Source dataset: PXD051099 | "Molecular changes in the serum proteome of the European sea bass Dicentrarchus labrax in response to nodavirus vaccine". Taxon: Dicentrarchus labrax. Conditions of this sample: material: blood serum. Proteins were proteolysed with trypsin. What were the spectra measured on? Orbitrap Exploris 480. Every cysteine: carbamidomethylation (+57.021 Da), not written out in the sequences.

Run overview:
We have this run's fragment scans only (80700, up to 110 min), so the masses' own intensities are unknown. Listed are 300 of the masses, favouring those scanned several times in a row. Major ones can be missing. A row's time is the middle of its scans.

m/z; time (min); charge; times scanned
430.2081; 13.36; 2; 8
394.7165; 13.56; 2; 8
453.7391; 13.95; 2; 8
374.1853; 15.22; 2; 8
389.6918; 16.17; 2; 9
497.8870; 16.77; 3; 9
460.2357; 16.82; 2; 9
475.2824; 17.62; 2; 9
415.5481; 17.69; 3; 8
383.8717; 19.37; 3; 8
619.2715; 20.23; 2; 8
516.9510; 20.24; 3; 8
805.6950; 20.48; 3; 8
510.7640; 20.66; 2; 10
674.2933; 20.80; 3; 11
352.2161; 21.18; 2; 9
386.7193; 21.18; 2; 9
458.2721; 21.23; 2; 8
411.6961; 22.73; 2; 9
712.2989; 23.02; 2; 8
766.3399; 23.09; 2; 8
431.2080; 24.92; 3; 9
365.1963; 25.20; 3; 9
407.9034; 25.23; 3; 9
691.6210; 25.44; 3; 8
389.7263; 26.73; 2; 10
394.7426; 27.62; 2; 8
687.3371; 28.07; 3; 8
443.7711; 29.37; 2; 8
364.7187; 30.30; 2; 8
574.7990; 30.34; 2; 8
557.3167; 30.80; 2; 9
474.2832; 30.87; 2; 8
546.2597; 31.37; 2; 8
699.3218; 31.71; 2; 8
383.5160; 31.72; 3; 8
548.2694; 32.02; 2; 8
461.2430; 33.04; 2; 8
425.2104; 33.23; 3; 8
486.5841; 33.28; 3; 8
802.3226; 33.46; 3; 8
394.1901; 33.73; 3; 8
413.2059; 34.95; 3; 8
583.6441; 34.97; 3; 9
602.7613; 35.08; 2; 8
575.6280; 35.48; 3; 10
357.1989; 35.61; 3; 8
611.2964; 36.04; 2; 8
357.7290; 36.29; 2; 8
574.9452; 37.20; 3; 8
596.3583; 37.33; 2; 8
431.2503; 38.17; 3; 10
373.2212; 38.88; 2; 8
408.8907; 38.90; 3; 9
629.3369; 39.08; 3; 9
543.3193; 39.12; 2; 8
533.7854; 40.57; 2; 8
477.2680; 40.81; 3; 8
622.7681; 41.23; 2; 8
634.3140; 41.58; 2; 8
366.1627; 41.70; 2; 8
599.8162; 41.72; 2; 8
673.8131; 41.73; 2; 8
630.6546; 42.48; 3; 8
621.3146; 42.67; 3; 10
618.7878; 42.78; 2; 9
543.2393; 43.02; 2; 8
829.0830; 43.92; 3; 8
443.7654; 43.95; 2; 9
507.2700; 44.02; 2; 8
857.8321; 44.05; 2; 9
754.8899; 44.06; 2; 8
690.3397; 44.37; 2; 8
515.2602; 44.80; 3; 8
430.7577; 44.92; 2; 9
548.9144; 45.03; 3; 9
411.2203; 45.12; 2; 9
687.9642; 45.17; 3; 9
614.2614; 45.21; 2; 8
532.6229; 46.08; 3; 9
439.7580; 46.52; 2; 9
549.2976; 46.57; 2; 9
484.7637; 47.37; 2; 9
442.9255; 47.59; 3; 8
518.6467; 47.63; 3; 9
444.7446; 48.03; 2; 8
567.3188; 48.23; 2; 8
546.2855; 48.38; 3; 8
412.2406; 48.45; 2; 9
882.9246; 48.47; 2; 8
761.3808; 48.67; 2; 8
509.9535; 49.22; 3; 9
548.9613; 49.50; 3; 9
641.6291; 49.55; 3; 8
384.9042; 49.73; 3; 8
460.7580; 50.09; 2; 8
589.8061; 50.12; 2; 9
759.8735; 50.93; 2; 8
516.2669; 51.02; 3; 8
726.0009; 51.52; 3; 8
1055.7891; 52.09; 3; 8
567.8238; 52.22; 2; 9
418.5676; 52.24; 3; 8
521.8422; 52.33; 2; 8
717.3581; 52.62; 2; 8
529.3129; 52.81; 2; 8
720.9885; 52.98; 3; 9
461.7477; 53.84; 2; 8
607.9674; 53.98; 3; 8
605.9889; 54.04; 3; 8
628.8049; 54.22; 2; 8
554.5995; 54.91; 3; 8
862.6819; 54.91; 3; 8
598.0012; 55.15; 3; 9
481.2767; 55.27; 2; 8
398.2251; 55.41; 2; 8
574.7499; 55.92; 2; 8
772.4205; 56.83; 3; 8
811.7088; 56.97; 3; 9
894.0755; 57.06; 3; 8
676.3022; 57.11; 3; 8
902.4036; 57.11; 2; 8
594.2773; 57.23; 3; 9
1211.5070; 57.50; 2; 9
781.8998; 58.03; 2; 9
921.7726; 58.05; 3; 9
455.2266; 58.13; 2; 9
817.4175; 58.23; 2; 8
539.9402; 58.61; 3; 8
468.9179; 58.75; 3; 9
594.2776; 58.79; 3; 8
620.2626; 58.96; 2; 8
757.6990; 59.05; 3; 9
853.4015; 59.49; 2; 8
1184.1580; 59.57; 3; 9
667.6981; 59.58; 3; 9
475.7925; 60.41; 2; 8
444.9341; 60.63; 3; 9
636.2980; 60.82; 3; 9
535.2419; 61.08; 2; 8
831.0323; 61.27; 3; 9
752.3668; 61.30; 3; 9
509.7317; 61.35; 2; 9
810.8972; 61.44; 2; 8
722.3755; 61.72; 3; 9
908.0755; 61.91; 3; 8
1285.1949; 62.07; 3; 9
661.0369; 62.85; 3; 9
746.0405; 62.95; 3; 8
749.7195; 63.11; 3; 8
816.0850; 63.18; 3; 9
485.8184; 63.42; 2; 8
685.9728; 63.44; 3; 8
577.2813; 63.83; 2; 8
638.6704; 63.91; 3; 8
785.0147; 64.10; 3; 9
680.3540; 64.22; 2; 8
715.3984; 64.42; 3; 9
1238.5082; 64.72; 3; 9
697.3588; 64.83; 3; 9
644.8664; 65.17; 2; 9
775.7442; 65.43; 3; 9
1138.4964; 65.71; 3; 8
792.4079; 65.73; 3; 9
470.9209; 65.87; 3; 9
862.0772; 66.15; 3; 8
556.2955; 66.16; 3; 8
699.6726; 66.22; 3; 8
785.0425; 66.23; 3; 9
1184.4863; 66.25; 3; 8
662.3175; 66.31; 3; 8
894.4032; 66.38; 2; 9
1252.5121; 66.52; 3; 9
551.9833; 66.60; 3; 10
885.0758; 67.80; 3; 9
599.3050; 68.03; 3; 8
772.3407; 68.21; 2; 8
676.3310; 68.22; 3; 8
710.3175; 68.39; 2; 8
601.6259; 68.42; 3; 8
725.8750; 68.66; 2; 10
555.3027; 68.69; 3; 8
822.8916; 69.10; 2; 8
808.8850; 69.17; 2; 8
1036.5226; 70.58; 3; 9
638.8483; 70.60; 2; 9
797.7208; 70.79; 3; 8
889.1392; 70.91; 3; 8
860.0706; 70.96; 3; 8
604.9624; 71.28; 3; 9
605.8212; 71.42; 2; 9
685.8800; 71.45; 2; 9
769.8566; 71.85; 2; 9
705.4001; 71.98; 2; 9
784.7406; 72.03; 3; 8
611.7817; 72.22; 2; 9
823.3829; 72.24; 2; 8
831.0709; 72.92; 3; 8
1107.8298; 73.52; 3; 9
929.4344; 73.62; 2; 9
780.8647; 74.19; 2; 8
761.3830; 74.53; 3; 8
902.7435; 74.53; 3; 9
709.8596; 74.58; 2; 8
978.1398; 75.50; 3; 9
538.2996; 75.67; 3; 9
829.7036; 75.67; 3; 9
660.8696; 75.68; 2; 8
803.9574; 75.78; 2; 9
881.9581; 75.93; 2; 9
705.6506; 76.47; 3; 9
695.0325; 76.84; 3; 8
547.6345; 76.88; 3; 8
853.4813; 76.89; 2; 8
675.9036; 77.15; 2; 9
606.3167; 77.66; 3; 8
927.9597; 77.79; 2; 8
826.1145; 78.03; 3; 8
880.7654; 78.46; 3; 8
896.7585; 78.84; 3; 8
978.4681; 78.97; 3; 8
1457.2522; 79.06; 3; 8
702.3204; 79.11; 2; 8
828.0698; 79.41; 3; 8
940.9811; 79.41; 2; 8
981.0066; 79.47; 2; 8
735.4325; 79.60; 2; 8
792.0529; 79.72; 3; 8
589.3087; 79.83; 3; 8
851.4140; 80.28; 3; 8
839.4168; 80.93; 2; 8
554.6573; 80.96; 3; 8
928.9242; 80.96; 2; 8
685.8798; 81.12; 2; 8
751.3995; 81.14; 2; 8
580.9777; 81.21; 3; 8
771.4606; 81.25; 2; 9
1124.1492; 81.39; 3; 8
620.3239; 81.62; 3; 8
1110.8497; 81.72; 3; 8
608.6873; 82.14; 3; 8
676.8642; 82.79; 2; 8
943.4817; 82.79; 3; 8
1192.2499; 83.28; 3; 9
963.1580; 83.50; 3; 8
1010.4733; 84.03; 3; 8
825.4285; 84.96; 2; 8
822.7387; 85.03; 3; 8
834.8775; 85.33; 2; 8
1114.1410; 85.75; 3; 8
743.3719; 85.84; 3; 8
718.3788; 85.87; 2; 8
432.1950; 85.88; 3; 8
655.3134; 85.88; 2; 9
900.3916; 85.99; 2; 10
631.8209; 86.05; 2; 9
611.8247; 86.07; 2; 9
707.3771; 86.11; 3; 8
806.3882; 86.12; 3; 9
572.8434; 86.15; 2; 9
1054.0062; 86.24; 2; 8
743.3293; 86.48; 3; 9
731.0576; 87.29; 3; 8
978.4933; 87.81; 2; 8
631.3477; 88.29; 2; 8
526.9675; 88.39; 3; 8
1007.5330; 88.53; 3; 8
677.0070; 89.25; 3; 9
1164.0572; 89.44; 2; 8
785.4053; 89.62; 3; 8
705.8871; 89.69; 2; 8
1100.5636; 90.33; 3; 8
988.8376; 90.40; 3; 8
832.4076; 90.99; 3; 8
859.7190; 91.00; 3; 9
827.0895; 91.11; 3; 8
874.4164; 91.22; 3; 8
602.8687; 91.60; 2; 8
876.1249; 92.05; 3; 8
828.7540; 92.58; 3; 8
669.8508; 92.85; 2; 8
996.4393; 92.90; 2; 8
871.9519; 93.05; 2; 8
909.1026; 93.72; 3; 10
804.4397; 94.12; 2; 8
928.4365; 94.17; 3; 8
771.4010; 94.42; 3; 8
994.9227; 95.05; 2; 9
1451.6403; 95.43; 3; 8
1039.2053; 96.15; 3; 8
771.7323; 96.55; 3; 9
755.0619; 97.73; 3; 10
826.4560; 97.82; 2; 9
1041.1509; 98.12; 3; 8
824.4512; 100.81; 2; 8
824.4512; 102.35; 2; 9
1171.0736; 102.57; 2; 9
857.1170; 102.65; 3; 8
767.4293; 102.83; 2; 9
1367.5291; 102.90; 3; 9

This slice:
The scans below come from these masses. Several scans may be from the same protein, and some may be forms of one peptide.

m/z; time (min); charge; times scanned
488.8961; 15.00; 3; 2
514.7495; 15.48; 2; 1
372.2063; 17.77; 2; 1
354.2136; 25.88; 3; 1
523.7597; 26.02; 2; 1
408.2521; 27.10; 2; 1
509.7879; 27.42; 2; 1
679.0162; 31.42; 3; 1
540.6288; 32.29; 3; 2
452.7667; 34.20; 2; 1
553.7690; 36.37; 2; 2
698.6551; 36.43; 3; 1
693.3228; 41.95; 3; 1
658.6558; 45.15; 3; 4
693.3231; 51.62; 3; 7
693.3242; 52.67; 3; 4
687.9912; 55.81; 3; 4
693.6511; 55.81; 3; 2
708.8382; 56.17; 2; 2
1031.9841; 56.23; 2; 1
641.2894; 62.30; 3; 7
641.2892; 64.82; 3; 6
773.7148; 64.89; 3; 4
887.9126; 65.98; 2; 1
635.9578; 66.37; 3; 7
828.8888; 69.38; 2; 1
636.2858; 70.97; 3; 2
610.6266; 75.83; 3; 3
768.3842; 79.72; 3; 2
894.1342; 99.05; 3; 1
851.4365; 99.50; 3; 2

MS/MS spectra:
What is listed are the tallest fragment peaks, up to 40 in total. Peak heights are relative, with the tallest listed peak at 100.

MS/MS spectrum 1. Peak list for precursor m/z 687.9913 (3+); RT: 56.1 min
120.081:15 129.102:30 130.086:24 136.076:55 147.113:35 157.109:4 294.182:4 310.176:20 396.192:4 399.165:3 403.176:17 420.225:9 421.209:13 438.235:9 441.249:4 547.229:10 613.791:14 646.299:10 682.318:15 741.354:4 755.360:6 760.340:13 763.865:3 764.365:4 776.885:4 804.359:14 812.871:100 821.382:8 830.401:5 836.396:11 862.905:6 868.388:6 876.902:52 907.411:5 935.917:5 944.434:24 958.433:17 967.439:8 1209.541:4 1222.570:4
Assignment: RMDGSVNFYRPWDQYK
Posterior probability: 99%
Alternatives: none
Protein: Fibrinogen C-terminal domain-containing protein (LOC127374614, A0A8C4DSV2)
Interpreted peaks: y1 at 147.113; y2 at 310.176; y3 at 438.235; y6 at 836.396; y13 2+ at 830.401; b3 at 403.176; b5 at 547.229; b6 at 646.299; b7 at 760.340; b8 at 907.411; b10 2+ at 613.791; b12 2+ at 755.360; b13 2+ at 812.871; b14 2+ at 876.902; b15 2+ at 958.433; y1-H2O at 129.102; y1-NH3 at 130.086; y3-H2O at 420.225; y3-NH3 at 421.209; y15-H2O 2+ at 944.434; b10-NH3 at 1209.541; b13-NH3 2+ at 804.359; b14-NH3 2+ at 868.388; parent-NH3 3+ at 682.318; int. PWD at 399.165; imm. F at 120.081; imm. Y at 136.076

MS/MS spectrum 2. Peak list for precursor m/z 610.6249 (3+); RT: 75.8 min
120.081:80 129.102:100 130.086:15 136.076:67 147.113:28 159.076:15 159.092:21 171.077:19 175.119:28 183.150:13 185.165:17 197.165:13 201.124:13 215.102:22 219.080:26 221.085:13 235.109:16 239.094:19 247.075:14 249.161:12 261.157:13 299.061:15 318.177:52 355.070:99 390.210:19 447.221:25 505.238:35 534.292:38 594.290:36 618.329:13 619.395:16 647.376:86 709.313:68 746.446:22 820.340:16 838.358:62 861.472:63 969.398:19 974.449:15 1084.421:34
Assignment: KYELLVDMEDFEGNK
Posterior probability: 99%
Alternatives: none
Protein: Fibrinogen C-terminal domain-containing protein (LOC127374614, A0A8C4DSV2)
Interpreted peaks: y1 at 147.113; y2 at 261.157; y3 at 318.177; y4 at 447.221; y5 at 594.290; y6 at 709.313; y7 at 838.358; y8 at 969.398; y9 at 1084.421; b4 at 534.292; b5 at 647.376; b6 at 746.446; b7 at 861.472; y1-H2O at 129.102; y1-NH3 at 130.086; y7-H2O at 820.340; int. VD at 215.102; int. DM-CO at 219.080; int. DM at 247.075; imm. F at 120.081; imm. Y at 136.076

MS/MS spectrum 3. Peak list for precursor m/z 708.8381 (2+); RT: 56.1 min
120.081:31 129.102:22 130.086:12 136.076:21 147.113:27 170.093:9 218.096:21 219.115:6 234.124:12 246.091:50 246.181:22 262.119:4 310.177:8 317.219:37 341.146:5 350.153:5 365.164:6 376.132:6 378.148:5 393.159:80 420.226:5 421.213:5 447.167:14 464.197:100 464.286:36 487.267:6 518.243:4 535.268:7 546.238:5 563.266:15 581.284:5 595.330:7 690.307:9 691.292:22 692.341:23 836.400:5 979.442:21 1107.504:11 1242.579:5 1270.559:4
Relative to scan 1, this peptide measures about 645.29 Da lighter. Shared peaks include scan 1's y1, y2 and y6. Shifted by that mass: that scan's b8 to 262.119 (b2 here).
Assignment: NFYRPWDQYK
Posterior probability: 99%
Alternatives: none
Protein: Fibrinogen C-terminal domain-containing protein (LOC127374614, A0A8C4DSV2)
Interpreted peaks: y1 at 147.113; y2 at 310.177; y6 at 836.400; b2 at 262.119; b4 at 581.284; b7 at 979.442; b8 at 1107.504; b9 at 1270.559; y1-H2O at 129.102; y1-NH3 at 130.086; y3-H2O at 420.226; y3-NH3 at 421.213; a2 at 234.124; a9 at 1242.579; imm. F at 120.081; imm. Y at 136.076

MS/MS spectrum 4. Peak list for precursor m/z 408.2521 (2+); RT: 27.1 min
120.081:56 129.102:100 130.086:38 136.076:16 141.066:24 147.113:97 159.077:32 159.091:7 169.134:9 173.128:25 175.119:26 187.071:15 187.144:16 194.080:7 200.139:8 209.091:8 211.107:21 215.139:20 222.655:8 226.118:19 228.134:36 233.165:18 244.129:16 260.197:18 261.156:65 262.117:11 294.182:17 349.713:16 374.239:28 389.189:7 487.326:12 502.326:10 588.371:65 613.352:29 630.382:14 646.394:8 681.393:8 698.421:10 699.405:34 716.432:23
Assignment: VQTLLNK
Posterior probability: 99%
Alternatives: none
Protein: Catalase (cat, A0A8C4IF59)
Interpreted peaks: y1 at 147.113; y2 at 261.156; y3 at 374.239; y4 at 487.326; y5 at 588.371; y6 at 716.432; b2 at 228.134; y1-H2O at 129.102; y1-NH3 at 130.086; y2-NH3 at 244.129; y6-H2O at 698.421; y6-NH3 at 699.405; y6-H2O 2+ at 349.713; b2-NH3 at 211.107; a2 at 200.139; int. TL-CO at 187.144; int. TL at 215.139

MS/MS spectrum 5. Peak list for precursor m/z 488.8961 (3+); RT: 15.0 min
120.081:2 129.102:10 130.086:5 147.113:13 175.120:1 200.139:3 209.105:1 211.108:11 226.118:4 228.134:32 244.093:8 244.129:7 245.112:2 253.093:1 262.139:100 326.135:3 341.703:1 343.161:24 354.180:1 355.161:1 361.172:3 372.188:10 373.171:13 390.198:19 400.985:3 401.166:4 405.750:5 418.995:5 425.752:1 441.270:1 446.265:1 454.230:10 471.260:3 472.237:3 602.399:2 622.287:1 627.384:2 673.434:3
Assignment: (ac)-ADNRDKTTDQMK
Posterior probability: 55%
Alternatives: none
Protein: Catalase (cat, A0A8C4IF59), if the peptide is right
Interpreted peaks: y1 at 147.113; y5 at 622.287; y1-H2O at 129.102; y1-NH3 at 130.086

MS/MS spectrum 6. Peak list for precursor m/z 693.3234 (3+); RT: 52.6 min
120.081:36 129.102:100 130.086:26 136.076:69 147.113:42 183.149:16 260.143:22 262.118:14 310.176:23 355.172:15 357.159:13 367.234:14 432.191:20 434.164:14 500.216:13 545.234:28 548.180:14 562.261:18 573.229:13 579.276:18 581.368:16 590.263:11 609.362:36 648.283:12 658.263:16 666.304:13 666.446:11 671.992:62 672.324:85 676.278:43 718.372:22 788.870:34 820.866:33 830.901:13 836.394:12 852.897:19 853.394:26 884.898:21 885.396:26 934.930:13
Against scan 1, this peptide measures about 16.00 Da heavier. Recurring here: that scan's y1, y2 and y6. Moved by the same mass, divided by the ion's charge: that scan's b13 2+ to 820.866, b14 2+ to 884.898.
Assignment: RM(ox)DGSVNFYRPWDQYK
Posterior probability: 90%
Alternatives: none
Protein: Fibrinogen C-terminal domain-containing protein (LOC127374614, A0A8C4DSV2)
Interpreted peaks: y1 at 147.113; y2 at 310.176; y6 at 836.394; b13 2+ at 820.866; b14 2+ at 884.898; y1-H2O at 129.102; y1-NH3 at 130.086; b3-CH4SO at 355.172; parent-CH4SO 3+ at 671.992; imm. F at 120.081; imm. Y at 136.076; parent-CH4SO 3+ isotope at 672.324; b14 2+ isotope at 885.396

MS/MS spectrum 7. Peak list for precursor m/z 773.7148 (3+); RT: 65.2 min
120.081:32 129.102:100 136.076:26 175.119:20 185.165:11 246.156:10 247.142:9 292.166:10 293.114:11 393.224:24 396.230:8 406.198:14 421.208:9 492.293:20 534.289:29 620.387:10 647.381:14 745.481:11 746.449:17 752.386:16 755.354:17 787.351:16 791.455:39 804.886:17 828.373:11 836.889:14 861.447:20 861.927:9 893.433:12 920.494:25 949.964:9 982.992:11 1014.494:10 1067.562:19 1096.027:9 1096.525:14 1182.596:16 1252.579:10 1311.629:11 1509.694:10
Relative to scan 2, the neutral mass is about 489.27 Da heavier. Shared peaks include that scan's b4, b5 and b6.
Assignment: KYELLVDM(ox)EDFEGNKVFAR
Posterior probability: 99%
Alternatives: none
Protein: Fibrinogen C-terminal domain-containing protein (LOC127374614, A0A8C4DSV2)
Interpreted peaks: y1 at 175.119; y2 at 246.156; y3 at 393.224; y4 at 492.293; y5 at 620.387; y7 at 791.455; y7 2+ at 396.230; y8 at 920.494; y9 at 1067.562; y10 at 1182.596; y11 at 1311.629; y13 2+ at 787.351; y14 2+ at 836.889; y15 2+ at 893.433; y16 2+ at 949.964; y17 2+ at 1014.494; y18 2+ at 1096.027; b2 at 292.166; b3 at 421.208; b4 at 534.289; b5 at 647.381; b6 at 746.449; b10 at 1252.579; y13-CH4SO at 1509.694; y13-CH4SO 2+ at 755.354; y14-CH4SO 2+ at 804.886; y14-NH3 2+ at 828.373; parent-CH4SO 3+ at 752.386; int. VF at 247.142; int. YE at 293.114; int. YEL at 406.198; imm. F at 120.081; imm. Y at 136.076; y18 2+ isotope at 1096.525

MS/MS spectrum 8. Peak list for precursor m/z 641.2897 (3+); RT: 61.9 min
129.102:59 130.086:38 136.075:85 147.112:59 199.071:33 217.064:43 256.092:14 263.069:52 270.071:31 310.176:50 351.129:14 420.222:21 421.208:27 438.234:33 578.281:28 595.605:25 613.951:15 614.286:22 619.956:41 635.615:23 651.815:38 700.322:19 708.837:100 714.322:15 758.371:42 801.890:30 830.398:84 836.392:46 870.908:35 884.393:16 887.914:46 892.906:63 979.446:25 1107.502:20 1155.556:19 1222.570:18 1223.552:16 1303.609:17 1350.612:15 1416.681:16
Compared with scan 6, the neutral mass is about 156.10 Da lighter. The peaks in common include scan 6's y1, y2 and y6.
Assignment: M(ox)DGSVNFYRPWDQYK
Posterior probability: 99%
Alternatives: none
Protein: Fibrinogen C-terminal domain-containing protein (LOC127374614, A0A8C4DSV2)
Interpreted peaks: y1 at 147.112; y2 at 310.176; y3 at 438.234; y6 at 836.392; y8 at 1155.556; y8 2+ at 578.281; y9 2+ at 651.815; y10 2+ at 708.837; y11 2+ at 758.371; y12 2+ at 801.890; y13 2+ at 830.398; y14 2+ at 887.914; b2 at 263.069; y1-H2O at 129.102; y1-NH3 at 130.086; y3-H2O at 420.222; y3-NH3 at 421.208; y10-NH3 2+ at 700.322; b2-CH4SO at 199.071; b3-CH4SO at 256.092; parent-CH4SO 3+ at 619.956; parent-NH3 3+ at 635.615; imm. Y at 136.075

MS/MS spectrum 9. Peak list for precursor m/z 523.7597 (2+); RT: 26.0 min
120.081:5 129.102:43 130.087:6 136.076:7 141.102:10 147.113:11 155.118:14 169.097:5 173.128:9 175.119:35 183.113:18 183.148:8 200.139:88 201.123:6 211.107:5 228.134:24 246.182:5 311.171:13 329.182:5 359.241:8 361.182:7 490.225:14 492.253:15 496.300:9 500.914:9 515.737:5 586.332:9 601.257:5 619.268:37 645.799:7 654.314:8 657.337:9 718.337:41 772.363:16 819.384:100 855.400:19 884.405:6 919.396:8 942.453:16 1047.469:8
Assignment: NLTVEEADR
Posterior probability: 99%
Alternatives: none
Protein: Catalase (cat, A0A8C4IF59)
Interpreted peaks: y1 at 175.119; y3 at 361.182; y4 at 490.225; y5 at 619.268; y6 at 718.337; y7 at 819.384; b2 at 228.134; b3 at 329.182; y5-H2O at 601.257; b2-NH3 at 211.107; b3-H2O at 311.171; a2 at 200.139; int. TV-CO at 173.128; int. TV-H2O at 183.113; int. TV at 201.123

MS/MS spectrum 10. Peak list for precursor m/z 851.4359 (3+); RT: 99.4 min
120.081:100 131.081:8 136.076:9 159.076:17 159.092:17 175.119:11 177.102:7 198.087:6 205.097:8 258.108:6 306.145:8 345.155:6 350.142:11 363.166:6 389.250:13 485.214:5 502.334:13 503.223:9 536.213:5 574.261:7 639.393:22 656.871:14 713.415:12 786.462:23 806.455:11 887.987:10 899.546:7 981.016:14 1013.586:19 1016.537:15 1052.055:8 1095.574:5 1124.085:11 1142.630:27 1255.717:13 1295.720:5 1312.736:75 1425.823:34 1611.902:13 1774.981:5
Assignment: TGFGSAAGEYWLGLENLFHLTLR
Posterior probability: 99%
Alternatives: none
Protein: Fibrinogen C-terminal domain-containing protein (LOC127374614, A0A8C4DSV2)
Interpreted peaks: y1 at 175.119; y3 at 389.250; y4 at 502.334; y5 at 639.393; y6 at 786.462; y7 at 899.546; y8 at 1013.586; y9 at 1142.630; y10 at 1255.717; y11 at 1312.736; y11 2+ at 656.871; y12 at 1425.823; y12 2+ at 713.415; y13 at 1611.902; y13 2+ at 806.455; y14 2+ at 887.987; y16 2+ at 981.016; y17 2+ at 1016.537; y18 2+ at 1052.055; y19 2+ at 1095.574; y20 2+ at 1124.085; b2 at 159.076; b3 at 306.145; b4 at 363.166; y11-NH3 at 1295.720; b4-H2O at 345.155; b6-H2O at 503.223; b7-H2O at 574.261; a2 at 131.081; int. GF-CO at 177.102; int. GF at 205.097; int. AGE at 258.108; int. GEYW at 536.213; imm. F at 120.081; imm. Y at 136.076; imm. W at 159.092

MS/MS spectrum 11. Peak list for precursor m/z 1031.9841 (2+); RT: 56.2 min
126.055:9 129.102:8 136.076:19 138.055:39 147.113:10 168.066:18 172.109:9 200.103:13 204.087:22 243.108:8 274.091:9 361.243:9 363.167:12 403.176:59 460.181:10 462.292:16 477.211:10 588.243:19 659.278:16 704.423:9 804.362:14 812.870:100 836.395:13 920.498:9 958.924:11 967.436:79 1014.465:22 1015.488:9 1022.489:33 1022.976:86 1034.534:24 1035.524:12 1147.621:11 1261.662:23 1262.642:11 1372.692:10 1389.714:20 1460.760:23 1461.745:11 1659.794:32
Assignment: RMDGSVNFYRPWDQYK with an M+1 precursor
Posterior probability: 50%
Alternatives: none
Protein: Fibrinogen C-terminal domain-containing protein (LOC127374614, A0A8C4DSV2), if the peptide is right
Interpreted peaks: y1 at 147.113; y6 at 836.395; y13 at 1659.794; b3 at 403.176; b13 2+ at 812.870; y1-H2O at 129.102; b13-NH3 2+ at 804.362; parent-NH3 2+ at 1022.976; imm. Y at 136.076

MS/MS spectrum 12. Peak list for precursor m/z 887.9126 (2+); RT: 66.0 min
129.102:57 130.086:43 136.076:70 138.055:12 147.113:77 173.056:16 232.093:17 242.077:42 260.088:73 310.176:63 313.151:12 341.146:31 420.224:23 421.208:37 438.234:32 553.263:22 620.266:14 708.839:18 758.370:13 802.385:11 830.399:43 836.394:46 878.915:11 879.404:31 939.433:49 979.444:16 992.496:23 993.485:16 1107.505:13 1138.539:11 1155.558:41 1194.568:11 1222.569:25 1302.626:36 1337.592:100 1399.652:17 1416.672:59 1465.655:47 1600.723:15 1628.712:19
Relative to scan 1, the neutral mass is about 287.14 Da lighter. Shared peaks include scan 1's y1, y2, y3, y6 and y13 2+. Moved by the same mass: that scan's b5 to 260.088 (b3 here), b8 to 620.266 (b6 here).
Assignment: DGSVNFYRPWDQYK
Posterior probability: 99%
Alternatives: none
Protein: Fibrinogen C-terminal domain-containing protein (LOC127374614, A0A8C4DSV2)
Interpreted peaks: y1 at 147.113; y2 at 310.176; y3 at 438.234; y4 at 553.263; y6 at 836.394; y7 at 992.496; y8 at 1155.558; y9 at 1302.626; y10 at 1416.672; y10 2+ at 708.839; y11 2+ at 758.370; y13 2+ at 830.399; b2 at 173.056; b3 at 260.088; b6 at 620.266; b8 at 939.433; b10 at 1222.569; b11 at 1337.592; b12 at 1465.655; b13 at 1628.712; y1-H2O at 129.102; y1-NH3 at 130.086; y3-H2O at 420.224; y3-NH3 at 421.208; y8-NH3 at 1138.539; y10-NH3 at 1399.652; b3-H2O at 242.077; b4-H2O at 341.146; a3 at 232.093; a10 at 1194.568; a13 at 1600.723; parent-H2O 2+ at 878.915; parent-NH3 2+ at 879.404; imm. Y at 136.076

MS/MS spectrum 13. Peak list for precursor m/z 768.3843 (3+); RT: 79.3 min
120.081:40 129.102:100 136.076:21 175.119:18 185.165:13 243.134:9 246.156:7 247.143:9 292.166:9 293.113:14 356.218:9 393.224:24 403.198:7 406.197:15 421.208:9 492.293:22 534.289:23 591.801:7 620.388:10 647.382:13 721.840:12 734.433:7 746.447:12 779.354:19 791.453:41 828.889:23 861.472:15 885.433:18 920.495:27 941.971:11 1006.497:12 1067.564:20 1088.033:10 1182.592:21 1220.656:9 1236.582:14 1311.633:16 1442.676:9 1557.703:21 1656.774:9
Against scan 7, this peptide measures about 15.99 Da lighter. Recurring here: scan 7's y3, y4, y5, y7, y8, y9, y10 and y11. Shifted by that mass, divided by the ion's charge: scan 7's b10 to 1236.582, y13 2+ to 779.354, y14 2+ to 828.889, y15 2+ to 885.433, y16 2+ to 941.971.
Assignment: KYELLVDMEDFEGNKVFAR
Posterior probability: 99%
Alternatives: none
Protein: Fibrinogen C-terminal domain-containing protein (LOC127374614, A0A8C4DSV2)
Interpreted peaks: y1 at 175.119; y2 at 246.156; y3 at 393.224; y4 at 492.293; y5 at 620.388; y6 at 734.433; y7 at 791.453; y8 at 920.495; y9 at 1067.564; y10 at 1182.592; y10 2+ at 591.801; y11 at 1311.633; y12 at 1442.676; y12 2+ at 721.840; y13 at 1557.703; y13 2+ at 779.354; y14 at 1656.774; y14 2+ at 828.889; y15 2+ at 885.433; y16 2+ at 941.971; y17 2+ at 1006.497; y18 2+ at 1088.033; b2 at 292.166; b3 at 421.208; b4 at 534.289; b5 at 647.382; b6 at 746.447; b7 at 861.472; b10 at 1236.582; b3-H2O at 403.198; int. EL at 243.134; int. VF at 247.143; int. YE at 293.113; int. ELL at 356.218; int. YEL at 406.197; imm. F at 120.081; imm. Y at 136.076

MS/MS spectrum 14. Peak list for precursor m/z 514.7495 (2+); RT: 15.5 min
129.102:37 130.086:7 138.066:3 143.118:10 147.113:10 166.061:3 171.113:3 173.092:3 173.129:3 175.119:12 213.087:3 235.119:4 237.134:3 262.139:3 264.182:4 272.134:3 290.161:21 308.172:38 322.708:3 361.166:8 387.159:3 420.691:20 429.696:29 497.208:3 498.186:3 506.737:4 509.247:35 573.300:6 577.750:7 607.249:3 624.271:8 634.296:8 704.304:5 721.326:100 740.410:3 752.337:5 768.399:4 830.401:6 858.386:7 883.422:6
Assignment: AVHPDYGNR
Posterior probability: 99%
Alternatives: none
Protein: Catalase (cat, A0A8C4IF59)
Interpreted peaks: y1 at 175.119; y4 at 509.247; y5 at 624.271; y6 at 721.326; y6 2+ at 361.166; y7 at 858.386; y7 2+ at 429.696; b2 at 171.113; b3 at 308.172; y2-NH3 at 272.134; y5-NH3 at 607.249; y6-NH3 at 704.304; y7-H2O 2+ at 420.691; b3-H2O at 290.161; a2 at 143.118; int. PD at 213.087; int. HP at 235.119; int. VH at 237.134

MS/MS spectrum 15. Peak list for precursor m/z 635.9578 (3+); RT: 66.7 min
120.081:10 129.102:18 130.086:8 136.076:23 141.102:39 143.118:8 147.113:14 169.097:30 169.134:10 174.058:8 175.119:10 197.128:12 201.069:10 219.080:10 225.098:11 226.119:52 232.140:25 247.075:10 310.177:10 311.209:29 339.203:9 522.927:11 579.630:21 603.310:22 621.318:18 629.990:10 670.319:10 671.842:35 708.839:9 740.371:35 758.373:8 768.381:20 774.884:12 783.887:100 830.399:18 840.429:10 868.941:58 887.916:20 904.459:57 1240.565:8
Against scan 8, the neutral mass is about 16.00 Da lighter. Shared peaks include that scan's y1, y2, y10 2+, y11 2+, y13 2+ and y14 2+. Moved by the same mass: scan 8's b2 to 247.075.
Assignment: MDGSVNFYRPWDQYK
Posterior probability: 90%
Alternatives: none
Protein: Fibrinogen C-terminal domain-containing protein (LOC127374614, A0A8C4DSV2)
Interpreted peaks: y1 at 147.113; y2 at 310.177; y10 2+ at 708.839; y11 2+ at 758.373; y13 2+ at 830.399; y14 2+ at 887.916; b2 at 247.075; y1-H2O at 129.102; y1-NH3 at 130.086; a2 at 219.080; imm. F at 120.081; imm. Y at 136.076

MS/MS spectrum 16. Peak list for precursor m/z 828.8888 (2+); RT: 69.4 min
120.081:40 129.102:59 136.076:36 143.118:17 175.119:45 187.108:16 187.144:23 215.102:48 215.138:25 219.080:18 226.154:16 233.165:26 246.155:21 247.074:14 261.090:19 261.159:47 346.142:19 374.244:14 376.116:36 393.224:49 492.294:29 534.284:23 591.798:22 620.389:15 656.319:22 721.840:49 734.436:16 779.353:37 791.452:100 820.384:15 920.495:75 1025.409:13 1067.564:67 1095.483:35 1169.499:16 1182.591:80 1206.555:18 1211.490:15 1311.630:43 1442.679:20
Relative to scan 13, this peptide measures about 646.37 Da lighter. The peaks in common include scan 13's y8, y9, y10, y10 2+, y11, y12, y12 2+ and y13 2+. Moved by the same mass: that scan's b7 to 215.102 (b2 here).
Assignment: VDMEDFEGNKVFAR
Posterior probability: 99%
Alternatives: none
Protein: Fibrinogen C-terminal domain-containing protein (LOC127374614, A0A8C4DSV2)
Interpreted peaks: y1 at 175.119; y2 at 246.155; y3 at 393.224; y4 at 492.294; y5 at 620.389; y6 at 734.436; y7 at 791.452; y8 at 920.495; y9 at 1067.564; y9 2+ at 534.284; y10 at 1182.591; y10 2+ at 591.798; y11 at 1311.630; y11 2+ at 656.319; y12 at 1442.679; y12 2+ at 721.840; y13 2+ at 779.353; b2 at 215.102; b3 at 346.142; a2 at 187.108; int. DM-CO at 219.080; int. DM at 247.074; int. ME at 261.090; int. DME at 376.116; imm. F at 120.081

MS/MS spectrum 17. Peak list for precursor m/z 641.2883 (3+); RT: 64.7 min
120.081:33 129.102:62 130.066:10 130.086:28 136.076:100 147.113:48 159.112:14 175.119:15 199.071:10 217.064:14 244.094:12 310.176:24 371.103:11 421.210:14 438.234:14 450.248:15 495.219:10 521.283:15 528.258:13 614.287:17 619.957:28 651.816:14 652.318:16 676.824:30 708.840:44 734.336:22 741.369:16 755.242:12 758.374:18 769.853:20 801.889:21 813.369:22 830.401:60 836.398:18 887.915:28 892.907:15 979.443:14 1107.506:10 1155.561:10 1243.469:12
The same precursor as scan 8, but 3 min later. Recurring here: that scan's y6, y8, y9 2+, y10 2+, y11 2+, y12 2+, y13 2+ and y14 2+.
Assignment: M(ox)DGSVNFYRPWDQYK
Posterior probability: 99%
Alternatives: none
Protein: Fibrinogen C-terminal domain-containing protein (LOC127374614, A0A8C4DSV2)
Interpreted peaks: y1 at 147.113; y2 at 310.176; y3 at 438.234; y6 at 836.398; y8 at 1155.561; y9 2+ at 651.816; y10 2+ at 708.840; y11 2+ at 758.374; y12 2+ at 801.889; y13 2+ at 830.401; y14 2+ at 887.915; y1-H2O at 129.102; y1-NH3 at 130.086; y3-NH3 at 421.210; b2-CH4SO at 199.071; parent-CH4SO 3+ at 619.957; int. DQ at 244.094; imm. F at 120.081; imm. Y at 136.076; y9 2+ isotope at 652.318

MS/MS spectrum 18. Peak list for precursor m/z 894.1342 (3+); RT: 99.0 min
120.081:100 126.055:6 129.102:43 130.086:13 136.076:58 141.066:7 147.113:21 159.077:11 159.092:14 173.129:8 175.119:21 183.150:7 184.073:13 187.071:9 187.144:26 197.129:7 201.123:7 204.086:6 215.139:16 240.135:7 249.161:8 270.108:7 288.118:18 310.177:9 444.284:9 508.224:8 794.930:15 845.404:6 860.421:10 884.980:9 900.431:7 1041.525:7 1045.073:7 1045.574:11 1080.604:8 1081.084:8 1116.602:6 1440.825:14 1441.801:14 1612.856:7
Against scan 10, this peptide measures about 128.09 Da heavier. Shared peaks include that scan's b2. Moved by the same mass, divided by the ion's charge: scan 10's y11 to 1440.825 (y12 here), y16 2+ to 1045.073 (y17 2+ here), y17 2+ to 1080.604 (y18 2+ here).
Assignment: TGFGSAAGEYWLGLENLFHLTLRK
Posterior probability: 60%
Alternatives: none
Protein: Fibrinogen C-terminal domain-containing protein (LOC127374614, A0A8C4DSV2), if the peptide is right
Interpreted peaks: y1 at 147.113; y12 at 1440.825; y17 2+ at 1045.073; y18 2+ at 1080.604; b2 at 159.077; y1-H2O at 129.102; y1-NH3 at 130.086; b2-H2O at 141.066; int. GE at 187.071; int. LT-CO at 187.144; int. LT-H2O at 197.129; int. LT at 215.139; imm. F at 120.081; imm. Y at 136.076; imm. W at 159.092; y17 2+ isotope at 1045.574

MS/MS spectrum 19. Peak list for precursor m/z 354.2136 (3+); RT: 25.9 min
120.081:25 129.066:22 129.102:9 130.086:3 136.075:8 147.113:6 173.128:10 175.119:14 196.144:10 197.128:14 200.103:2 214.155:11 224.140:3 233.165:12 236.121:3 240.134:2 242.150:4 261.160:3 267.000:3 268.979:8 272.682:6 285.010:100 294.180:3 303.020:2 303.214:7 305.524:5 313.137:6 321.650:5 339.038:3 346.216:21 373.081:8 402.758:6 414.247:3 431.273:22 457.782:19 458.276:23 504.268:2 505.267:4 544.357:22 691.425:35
Assignment: GAQIFIQKR
Posterior probability: 99%
Alternatives: none
Protein: Catalase (cat, A0A8C4IF59)
Interpreted peaks: y1 at 175.119; y2 at 303.214; y3 at 431.273; y4 at 544.357; y4 2+ at 272.682; y5 at 691.425; y5 2+ at 346.216; y6 2+ at 402.758; b2 at 129.066; y3-NH3 at 414.247; y7-NH3 2+ at 458.276; int. AQ at 200.103; int. QI-CO at 214.155; int. IF-CO at 233.165; int. QI at 242.150; int. IF at 261.160; imm. F at 120.081

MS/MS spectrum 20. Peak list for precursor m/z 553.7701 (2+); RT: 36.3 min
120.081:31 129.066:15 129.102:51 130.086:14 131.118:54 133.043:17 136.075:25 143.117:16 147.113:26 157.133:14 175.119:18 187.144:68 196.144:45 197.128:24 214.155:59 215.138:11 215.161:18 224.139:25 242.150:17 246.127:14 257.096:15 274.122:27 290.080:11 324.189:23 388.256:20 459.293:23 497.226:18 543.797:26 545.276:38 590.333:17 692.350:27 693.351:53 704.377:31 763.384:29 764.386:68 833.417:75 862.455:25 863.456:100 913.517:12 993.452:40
Assignment: LCENMAGALK
Posterior probability: 99%
Alternatives: none
Protein: Catalase (cat, A0A8C4IF59)
Interpreted peaks: y1 at 147.113; y4 at 388.256; y5 at 459.293; y6 at 590.333; y7 at 704.377; y8 at 833.417; y9 at 993.452; y9 2+ at 497.226; b2 at 274.122; y1-H2O at 129.102; y1-NH3 at 130.086; a2 at 246.127; imm. C(cam) at 133.043
Probable second peptide in the scan: QIVAFGQQGR, charge 2, m/z 552.30; its peaks: y1 at 175.119; b2 at 242.150; y5 at 545.276; y6 at 692.350; y7 at 763.384; y8 at 862.455

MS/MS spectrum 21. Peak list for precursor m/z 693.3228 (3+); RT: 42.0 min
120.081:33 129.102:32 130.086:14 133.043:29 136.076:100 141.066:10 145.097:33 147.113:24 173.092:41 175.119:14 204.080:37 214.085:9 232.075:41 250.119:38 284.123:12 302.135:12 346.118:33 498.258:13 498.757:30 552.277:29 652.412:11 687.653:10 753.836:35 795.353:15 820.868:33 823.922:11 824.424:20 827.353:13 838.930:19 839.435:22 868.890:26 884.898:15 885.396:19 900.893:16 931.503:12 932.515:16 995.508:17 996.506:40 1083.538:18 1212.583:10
Assignment: RM(ox)DGSVNFYRPWDQYK
Posterior probability: 25%
Alternatives: RMDGSVNFYRPW(ox)DQYK [15%]
Protein: Fibrinogen C-terminal domain-containing protein (LOC127374614, A0A8C4DSV2), if the peptide is right
Interpreted peaks under the best match: y1 at 147.113; b13 2+ at 820.868; b14 2+ at 884.898; y1-H2O at 129.102; y1-NH3 at 130.086; parent-NH3 3+ at 687.653; imm. F at 120.081; imm. Y at 136.076; b14 2+ isotope at 885.396

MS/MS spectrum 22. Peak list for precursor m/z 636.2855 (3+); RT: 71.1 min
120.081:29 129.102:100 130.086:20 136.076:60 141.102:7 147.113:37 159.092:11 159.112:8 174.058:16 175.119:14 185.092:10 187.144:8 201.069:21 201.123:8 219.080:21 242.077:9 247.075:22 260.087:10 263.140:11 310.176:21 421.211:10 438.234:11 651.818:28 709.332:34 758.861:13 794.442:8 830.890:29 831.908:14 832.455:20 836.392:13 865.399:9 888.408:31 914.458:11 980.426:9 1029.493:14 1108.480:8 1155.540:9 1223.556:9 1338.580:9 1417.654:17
Relative to scan 15, the neutral mass is about 0.98 Da heavier. Shared peaks include that scan's b2, y1 and y2. Moved by the same mass, divided by the ion's charge: scan 15's y10 2+ to 709.332, y11 2+ to 758.861, y13 2+ to 830.890, y14 2+ to 888.408.
Assignment: MDGSVN(deam)FYRPWDQYK
Posterior probability: 99%
Alternatives: none
Protein: Fibrinogen C-terminal domain-containing protein (LOC127374614, A0A8C4DSV2)
Interpreted peaks: y1 at 147.113; y2 at 310.176; y3 at 438.234; y6 at 836.392; y9 2+ at 651.818; y10 at 1417.654; y10 2+ at 709.332; y11 2+ at 758.861; y13 2+ at 830.890; y14 2+ at 888.408; b2 at 247.075; y1-H2O at 129.102; y1-NH3 at 130.086; y3-NH3 at 421.211; a2 at 219.080; int. DGS-H2O at 242.077; int. DGS at 260.087; imm. F at 120.081; imm. Y at 136.076; imm. W at 159.092

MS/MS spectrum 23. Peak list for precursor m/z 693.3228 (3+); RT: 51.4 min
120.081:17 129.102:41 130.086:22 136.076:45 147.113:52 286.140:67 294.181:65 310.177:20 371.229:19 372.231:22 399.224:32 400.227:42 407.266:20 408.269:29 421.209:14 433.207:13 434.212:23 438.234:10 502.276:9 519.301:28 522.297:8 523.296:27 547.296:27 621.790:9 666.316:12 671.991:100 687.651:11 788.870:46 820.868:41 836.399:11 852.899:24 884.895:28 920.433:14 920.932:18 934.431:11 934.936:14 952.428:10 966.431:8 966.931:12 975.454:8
The same precursor as scan 6. The peaks in common include scan 6's b13 2+, b14 2+, y1, y2 and y6.
Assignment: RM(ox)DGSVNFYRPWDQYK
Posterior probability: 90%
Alternatives: none
Protein: Fibrinogen C-terminal domain-containing protein (LOC127374614, A0A8C4DSV2)
Interpreted peaks: y1 at 147.113; y2 at 310.177; y3 at 438.234; y6 at 836.399; b10 2+ at 621.790; b13 2+ at 820.868; b14 2+ at 884.895; b15 2+ at 966.431; y1-H2O at 129.102; y1-NH3 at 130.086; y3-NH3 at 421.209; y15-H2O 2+ at 952.428; parent-CH4SO 3+ at 671.991; parent-NH3 3+ at 687.651; imm. F at 120.081; imm. Y at 136.076; b15 2+ isotope at 966.931

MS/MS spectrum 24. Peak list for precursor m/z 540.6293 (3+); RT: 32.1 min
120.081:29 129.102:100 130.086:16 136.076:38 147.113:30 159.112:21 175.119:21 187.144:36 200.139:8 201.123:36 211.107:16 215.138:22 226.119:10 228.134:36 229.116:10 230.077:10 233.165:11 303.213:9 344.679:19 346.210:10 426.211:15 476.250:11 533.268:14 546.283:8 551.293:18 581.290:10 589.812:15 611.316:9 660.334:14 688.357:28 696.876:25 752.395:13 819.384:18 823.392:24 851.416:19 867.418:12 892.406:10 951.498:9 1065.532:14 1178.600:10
Relative to scan 4, this peptide measures about 804.38 Da heavier. The peaks in common include scan 4's b2 and y1. Shifted by that mass: that scan's y2 to 1065.532 (y9 here), y3 to 1178.600 (y10 here).
Assignment: VQTLLNKYNAEAQK
Posterior probability: 99%
Alternatives: none
Protein: Catalase (cat, A0A8C4IF59)
Interpreted peaks: y1 at 147.113; y3 at 346.210; y5 at 546.283; y6 at 660.334; y7 at 823.392; y8 at 951.498; y8 2+ at 476.250; y9 at 1065.532; y9 2+ at 533.268; y10 at 1178.600; y10 2+ at 589.812; y12 2+ at 696.876; b2 at 228.134; y1-H2O at 129.102; y1-NH3 at 130.086; y10-NH3 2+ at 581.290; y12-NH3 2+ at 688.357; y13-NH3 2+ at 752.395; b2-NH3 at 211.107; a2 at 200.139; int. TL-CO at 187.144; int. TL at 215.138; imm. Y at 136.076

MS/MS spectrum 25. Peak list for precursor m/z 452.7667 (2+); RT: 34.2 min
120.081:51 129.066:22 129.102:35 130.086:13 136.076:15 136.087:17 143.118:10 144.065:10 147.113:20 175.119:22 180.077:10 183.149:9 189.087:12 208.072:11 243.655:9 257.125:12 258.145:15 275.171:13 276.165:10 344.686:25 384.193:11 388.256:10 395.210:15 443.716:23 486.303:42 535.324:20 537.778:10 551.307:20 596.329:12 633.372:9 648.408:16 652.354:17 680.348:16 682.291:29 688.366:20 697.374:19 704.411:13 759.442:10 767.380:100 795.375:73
Compared with scan 19, this peptide measures about 156.10 Da lighter. The peaks in common include that scan's b2. Moved by the same mass: that scan's y2 to 147.113 (y1 here), y3 to 275.171 (y2 here), y4 to 388.256 (y3 here), y5 to 535.324 (y4 here).
Assignment: GAQIFIQK
Posterior probability: 99%
Alternatives: none
Protein: Catalase (cat, A0A8C4IF59)
Interpreted peaks: y1 at 147.113; y2 at 275.171; y3 at 388.256; y4 at 535.324; y5 at 648.408; b2 at 129.066; b3 at 257.125; y1-H2O at 129.102; y1-NH3 at 130.086; y2-NH3 at 258.145; y6-NH3 at 759.442; imm. F at 120.081

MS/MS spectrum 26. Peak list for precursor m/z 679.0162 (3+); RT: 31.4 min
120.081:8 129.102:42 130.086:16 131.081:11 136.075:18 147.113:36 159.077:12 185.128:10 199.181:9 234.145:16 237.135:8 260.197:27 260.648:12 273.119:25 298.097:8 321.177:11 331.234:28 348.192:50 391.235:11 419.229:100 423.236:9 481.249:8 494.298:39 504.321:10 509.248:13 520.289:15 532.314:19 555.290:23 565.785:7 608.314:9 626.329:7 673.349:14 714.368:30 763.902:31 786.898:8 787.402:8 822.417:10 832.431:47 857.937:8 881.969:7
Assignment: SANVHVYSRPGVSAFAASSK
Posterior probability: 99%
Alternatives: none
Protein: Catalase (cat, A0A8C4IF59)
Interpreted peaks: y1 at 147.113; y2 at 234.145; y3 at 321.177; y14 2+ at 714.368; y15 2+ at 763.902; y16 2+ at 832.431; y17 2+ at 881.969; y18 3+ at 626.329; b2 at 159.077; b3 at 273.119; b5 at 509.248; b6 at 608.314; b15 2+ at 786.898; b16 2+ at 822.417; b17 2+ at 857.937; y1-H2O at 129.102; y1-NH3 at 130.086; a2 at 131.081; a5 at 481.249; int. VH at 237.135; imm. F at 120.081; imm. Y at 136.075; b15 2+ isotope at 787.402

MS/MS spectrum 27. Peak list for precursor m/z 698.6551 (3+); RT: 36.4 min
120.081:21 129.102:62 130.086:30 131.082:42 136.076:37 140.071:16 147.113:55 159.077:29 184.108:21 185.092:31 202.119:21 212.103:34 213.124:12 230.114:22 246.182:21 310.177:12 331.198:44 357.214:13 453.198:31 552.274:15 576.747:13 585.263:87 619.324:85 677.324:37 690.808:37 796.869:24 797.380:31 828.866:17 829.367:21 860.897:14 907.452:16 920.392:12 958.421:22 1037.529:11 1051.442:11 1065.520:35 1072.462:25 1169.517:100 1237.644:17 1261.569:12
Assignment: RM(ox)DGSVNFYRPW(ox)DQYK
Posterior probability: 35%
Alternatives: none
Protein: Fibrinogen C-terminal domain-containing protein (LOC127374614, A0A8C4DSV2), if the peptide is right
Interpreted peaks: y1 at 147.113; y2 at 310.177; b13 2+ at 828.866; y1-H2O at 129.102; y1-NH3 at 130.086; b8-H2O 2+ at 453.198; parent-CH4SO 3+ at 677.324; imm. F at 120.081; imm. Y at 136.076; b13 2+ isotope at 829.367

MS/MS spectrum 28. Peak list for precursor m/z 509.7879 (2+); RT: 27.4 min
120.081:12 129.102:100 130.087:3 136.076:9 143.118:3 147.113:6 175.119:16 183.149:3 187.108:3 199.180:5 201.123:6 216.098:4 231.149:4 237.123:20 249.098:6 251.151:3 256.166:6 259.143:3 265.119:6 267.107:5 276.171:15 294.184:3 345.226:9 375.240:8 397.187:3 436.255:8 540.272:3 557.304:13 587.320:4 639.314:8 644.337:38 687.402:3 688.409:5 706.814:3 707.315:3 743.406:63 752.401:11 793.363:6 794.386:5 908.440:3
Assignment: FKVSPDVAR
Posterior probability: 99%
Alternatives: none
Protein: Catalase (cat, A0A8C4IF59)
Interpreted peaks: y1 at 175.119; y3 at 345.226; y5 at 557.304; y6 at 644.337; y7 at 743.406; y8 2+ at 436.255; b2 at 276.171; b3 at 375.240; b2-NH3 at 259.143; int. VS at 187.108; imm. F at 120.081

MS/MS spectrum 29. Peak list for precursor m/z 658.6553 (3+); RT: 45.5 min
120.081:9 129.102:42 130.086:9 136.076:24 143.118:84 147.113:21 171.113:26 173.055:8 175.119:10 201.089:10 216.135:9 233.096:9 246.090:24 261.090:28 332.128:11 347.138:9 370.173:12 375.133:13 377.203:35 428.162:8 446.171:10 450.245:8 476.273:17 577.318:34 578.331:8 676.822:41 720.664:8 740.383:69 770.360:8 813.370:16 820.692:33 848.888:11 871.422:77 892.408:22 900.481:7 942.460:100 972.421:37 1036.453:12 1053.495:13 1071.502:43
Assignment: KKYELLVDM(ox)EDFEGNK
Posterior probability: 60%
Alternatives: none
Protein: Fibrinogen C-terminal domain-containing protein (LOC127374614, A0A8C4DSV2), if the peptide is right
Interpreted peaks: y1 at 147.113; b2 2+ at 129.102; y1-NH3 at 130.086; b14-NH3 2+ at 848.888; imm. F at 120.081; imm. Y at 136.076

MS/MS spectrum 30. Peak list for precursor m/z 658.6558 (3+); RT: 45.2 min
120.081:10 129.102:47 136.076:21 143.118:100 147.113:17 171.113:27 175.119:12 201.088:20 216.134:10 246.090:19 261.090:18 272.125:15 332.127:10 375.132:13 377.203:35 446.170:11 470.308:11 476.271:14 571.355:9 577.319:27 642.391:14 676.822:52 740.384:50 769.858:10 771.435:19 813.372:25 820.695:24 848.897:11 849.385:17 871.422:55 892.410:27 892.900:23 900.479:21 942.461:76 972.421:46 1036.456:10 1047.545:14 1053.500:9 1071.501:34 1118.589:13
Assignment: KKYELLVDM(ox)EDFEGNK
Posterior probability: 60%
Alternatives: none
Protein: Fibrinogen C-terminal domain-containing protein (LOC127374614, A0A8C4DSV2), if the peptide is right
Interpreted peaks: y1 at 147.113; b2 2+ at 129.102; b9-H2O at 1118.589; b14-NH3 2+ at 848.897; imm. F at 120.081; imm. Y at 136.076

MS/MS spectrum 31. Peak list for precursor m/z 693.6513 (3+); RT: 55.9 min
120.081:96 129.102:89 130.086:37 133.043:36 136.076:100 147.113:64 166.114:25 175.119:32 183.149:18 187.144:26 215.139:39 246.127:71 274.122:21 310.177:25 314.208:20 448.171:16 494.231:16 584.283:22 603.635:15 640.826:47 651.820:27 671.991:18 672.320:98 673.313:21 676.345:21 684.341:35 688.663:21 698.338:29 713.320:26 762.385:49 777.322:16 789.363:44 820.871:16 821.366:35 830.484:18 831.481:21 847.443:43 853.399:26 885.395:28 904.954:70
Against scan 6, this peptide measures about 0.98 Da heavier. The peaks in common include that scan's y1 and y2. Shifted by that mass, divided by the ion's charge: scan 6's b13 2+ to 821.366, b14 2+ to 885.395.
Assignment: RM(ox)DGSVN(deam)FYRPWDQYK
Posterior probability: 70%
Alternatives: none
Protein: Fibrinogen C-terminal domain-containing protein (LOC127374614, A0A8C4DSV2), if the peptide is right
Interpreted peaks: y1 at 147.113; y2 at 310.177; y9 2+ at 651.820; b7 at 777.322; b13 2+ at 821.366; b14 2+ at 885.395; y1-H2O at 129.102; y1-NH3 at 130.086; b7-CH4SO at 713.320; parent-CH4SO 3+ at 672.320; imm. F at 120.081; imm. Y at 136.076

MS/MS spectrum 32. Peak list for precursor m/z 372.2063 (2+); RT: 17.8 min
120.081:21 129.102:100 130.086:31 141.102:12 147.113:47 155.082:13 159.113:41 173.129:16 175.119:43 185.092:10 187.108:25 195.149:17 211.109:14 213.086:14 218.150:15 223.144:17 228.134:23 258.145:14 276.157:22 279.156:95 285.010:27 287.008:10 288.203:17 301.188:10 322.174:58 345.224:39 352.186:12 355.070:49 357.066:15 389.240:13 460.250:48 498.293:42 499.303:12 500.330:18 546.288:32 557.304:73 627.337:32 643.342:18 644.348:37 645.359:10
Compared with scan 28, this peptide measures about 275.16 Da lighter. Recurring here: scan 28's y1, y3 and y5.
Assignment: VSPDVAR
Posterior probability: 90%
Alternatives: none
Protein: Catalase (cat, A0A8C4IF59)
Interpreted peaks: y1 at 175.119; y3 at 345.224; y4 at 460.250; y5 at 557.304; y5 2+ at 279.156; b2 at 187.108; a2 at 159.113

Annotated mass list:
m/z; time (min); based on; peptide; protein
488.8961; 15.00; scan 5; (ac)-ADNRDKTTDQMK (uncertain); cat, if the peptide is right
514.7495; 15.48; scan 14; AVHPDYGNR; cat
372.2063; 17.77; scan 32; VSPDVAR; cat
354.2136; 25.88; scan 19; GAQIFIQKR; cat
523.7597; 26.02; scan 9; NLTVEEADR; cat
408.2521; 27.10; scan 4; VQTLLNK; cat
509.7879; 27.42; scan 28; FKVSPDVAR; cat
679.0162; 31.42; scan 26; SANVHVYSRPGVSAFAASSK; cat
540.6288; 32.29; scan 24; VQTLLNKYNAEAQK; cat
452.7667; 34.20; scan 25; GAQIFIQK; cat
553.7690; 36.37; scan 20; LCENMAGALK; cat
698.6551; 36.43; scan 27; RM(ox)DGSVNFYRPW(ox)DQYK (only a guess); Fibrinogen C-terminal domain-containing protein (A0A8C4DSV2), if the peptide is right
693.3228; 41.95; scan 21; RM(ox)DGSVNFYRPWDQYK (only a guess); Fibrinogen C-terminal domain-containing protein (A0A8C4DSV2), if the peptide is right
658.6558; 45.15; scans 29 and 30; KKYELLVDM(ox)EDFEGNK (uncertain); Fibrinogen C-terminal domain-containing protein (A0A8C4DSV2), if the peptide is right
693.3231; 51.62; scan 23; RM(ox)DGSVNFYRPWDQYK; Fibrinogen C-terminal domain-containing protein (A0A8C4DSV2)
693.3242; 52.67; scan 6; RM(ox)DGSVNFYRPWDQYK; Fibrinogen C-terminal domain-containing protein (A0A8C4DSV2)
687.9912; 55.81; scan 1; RMDGSVNFYRPWDQYK; Fibrinogen C-terminal domain-containing protein (A0A8C4DSV2)
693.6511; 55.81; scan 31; RM(ox)DGSVN(deam)FYRPWDQYK (uncertain); Fibrinogen C-terminal domain-containing protein (A0A8C4DSV2), if the peptide is right
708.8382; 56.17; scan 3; NFYRPWDQYK; Fibrinogen C-terminal domain-containing protein (A0A8C4DSV2)
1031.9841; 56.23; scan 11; RMDGSVNFYRPWDQYK with an M+1 precursor (uncertain); Fibrinogen C-terminal domain-containing protein (A0A8C4DSV2), if the peptide is right
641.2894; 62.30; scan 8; M(ox)DGSVNFYRPWDQYK; Fibrinogen C-terminal domain-containing protein (A0A8C4DSV2)
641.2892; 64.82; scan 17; M(ox)DGSVNFYRPWDQYK; Fibrinogen C-terminal domain-containing protein (A0A8C4DSV2)
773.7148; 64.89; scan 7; KYELLVDM(ox)EDFEGNKVFAR; Fibrinogen C-terminal domain-containing protein (A0A8C4DSV2)
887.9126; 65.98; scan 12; DGSVNFYRPWDQYK; Fibrinogen C-terminal domain-containing protein (A0A8C4DSV2)
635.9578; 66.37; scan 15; MDGSVNFYRPWDQYK; Fibrinogen C-terminal domain-containing protein (A0A8C4DSV2)
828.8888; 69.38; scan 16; VDMEDFEGNKVFAR; Fibrinogen C-terminal domain-containing protein (A0A8C4DSV2)
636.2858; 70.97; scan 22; MDGSVN(deam)FYRPWDQYK; Fibrinogen C-terminal domain-containing protein (A0A8C4DSV2)
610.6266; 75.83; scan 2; KYELLVDMEDFEGNK; Fibrinogen C-terminal domain-containing protein (A0A8C4DSV2)
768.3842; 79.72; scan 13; KYELLVDMEDFEGNKVFAR; Fibrinogen C-terminal domain-containing protein (A0A8C4DSV2)
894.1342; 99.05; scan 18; TGFGSAAGEYWLGLENLFHLTLRK (uncertain); Fibrinogen C-terminal domain-containing protein (A0A8C4DSV2), if the peptide is right
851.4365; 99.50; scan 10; TGFGSAAGEYWLGLENLFHLTLR; Fibrinogen C-terminal domain-containing protein (A0A8C4DSV2)

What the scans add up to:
- Scans 1, 2, 3, 6, 7, 8, 10, 12, 13, 15, 16, 17, 22 and 23: 8 peptides of Fibrinogen C-terminal domain-containing protein (LOC127374614, A0A8C4DSV2). These scans cover residues 100-138 and 140-158 of its 267 residues. Scans 11, 18, 21, 27, 29, 30 and 31 may belong here too.
- Scans 4, 9, 14, 19, 20, 24, 25, 26, 28 and 32: 10 peptides of Catalase (cat, A0A8C4IF59). These scans cover residues 244-252, 423-431, 459-477 and 484-526 of its 527 residues. Scan 5 may belong here too.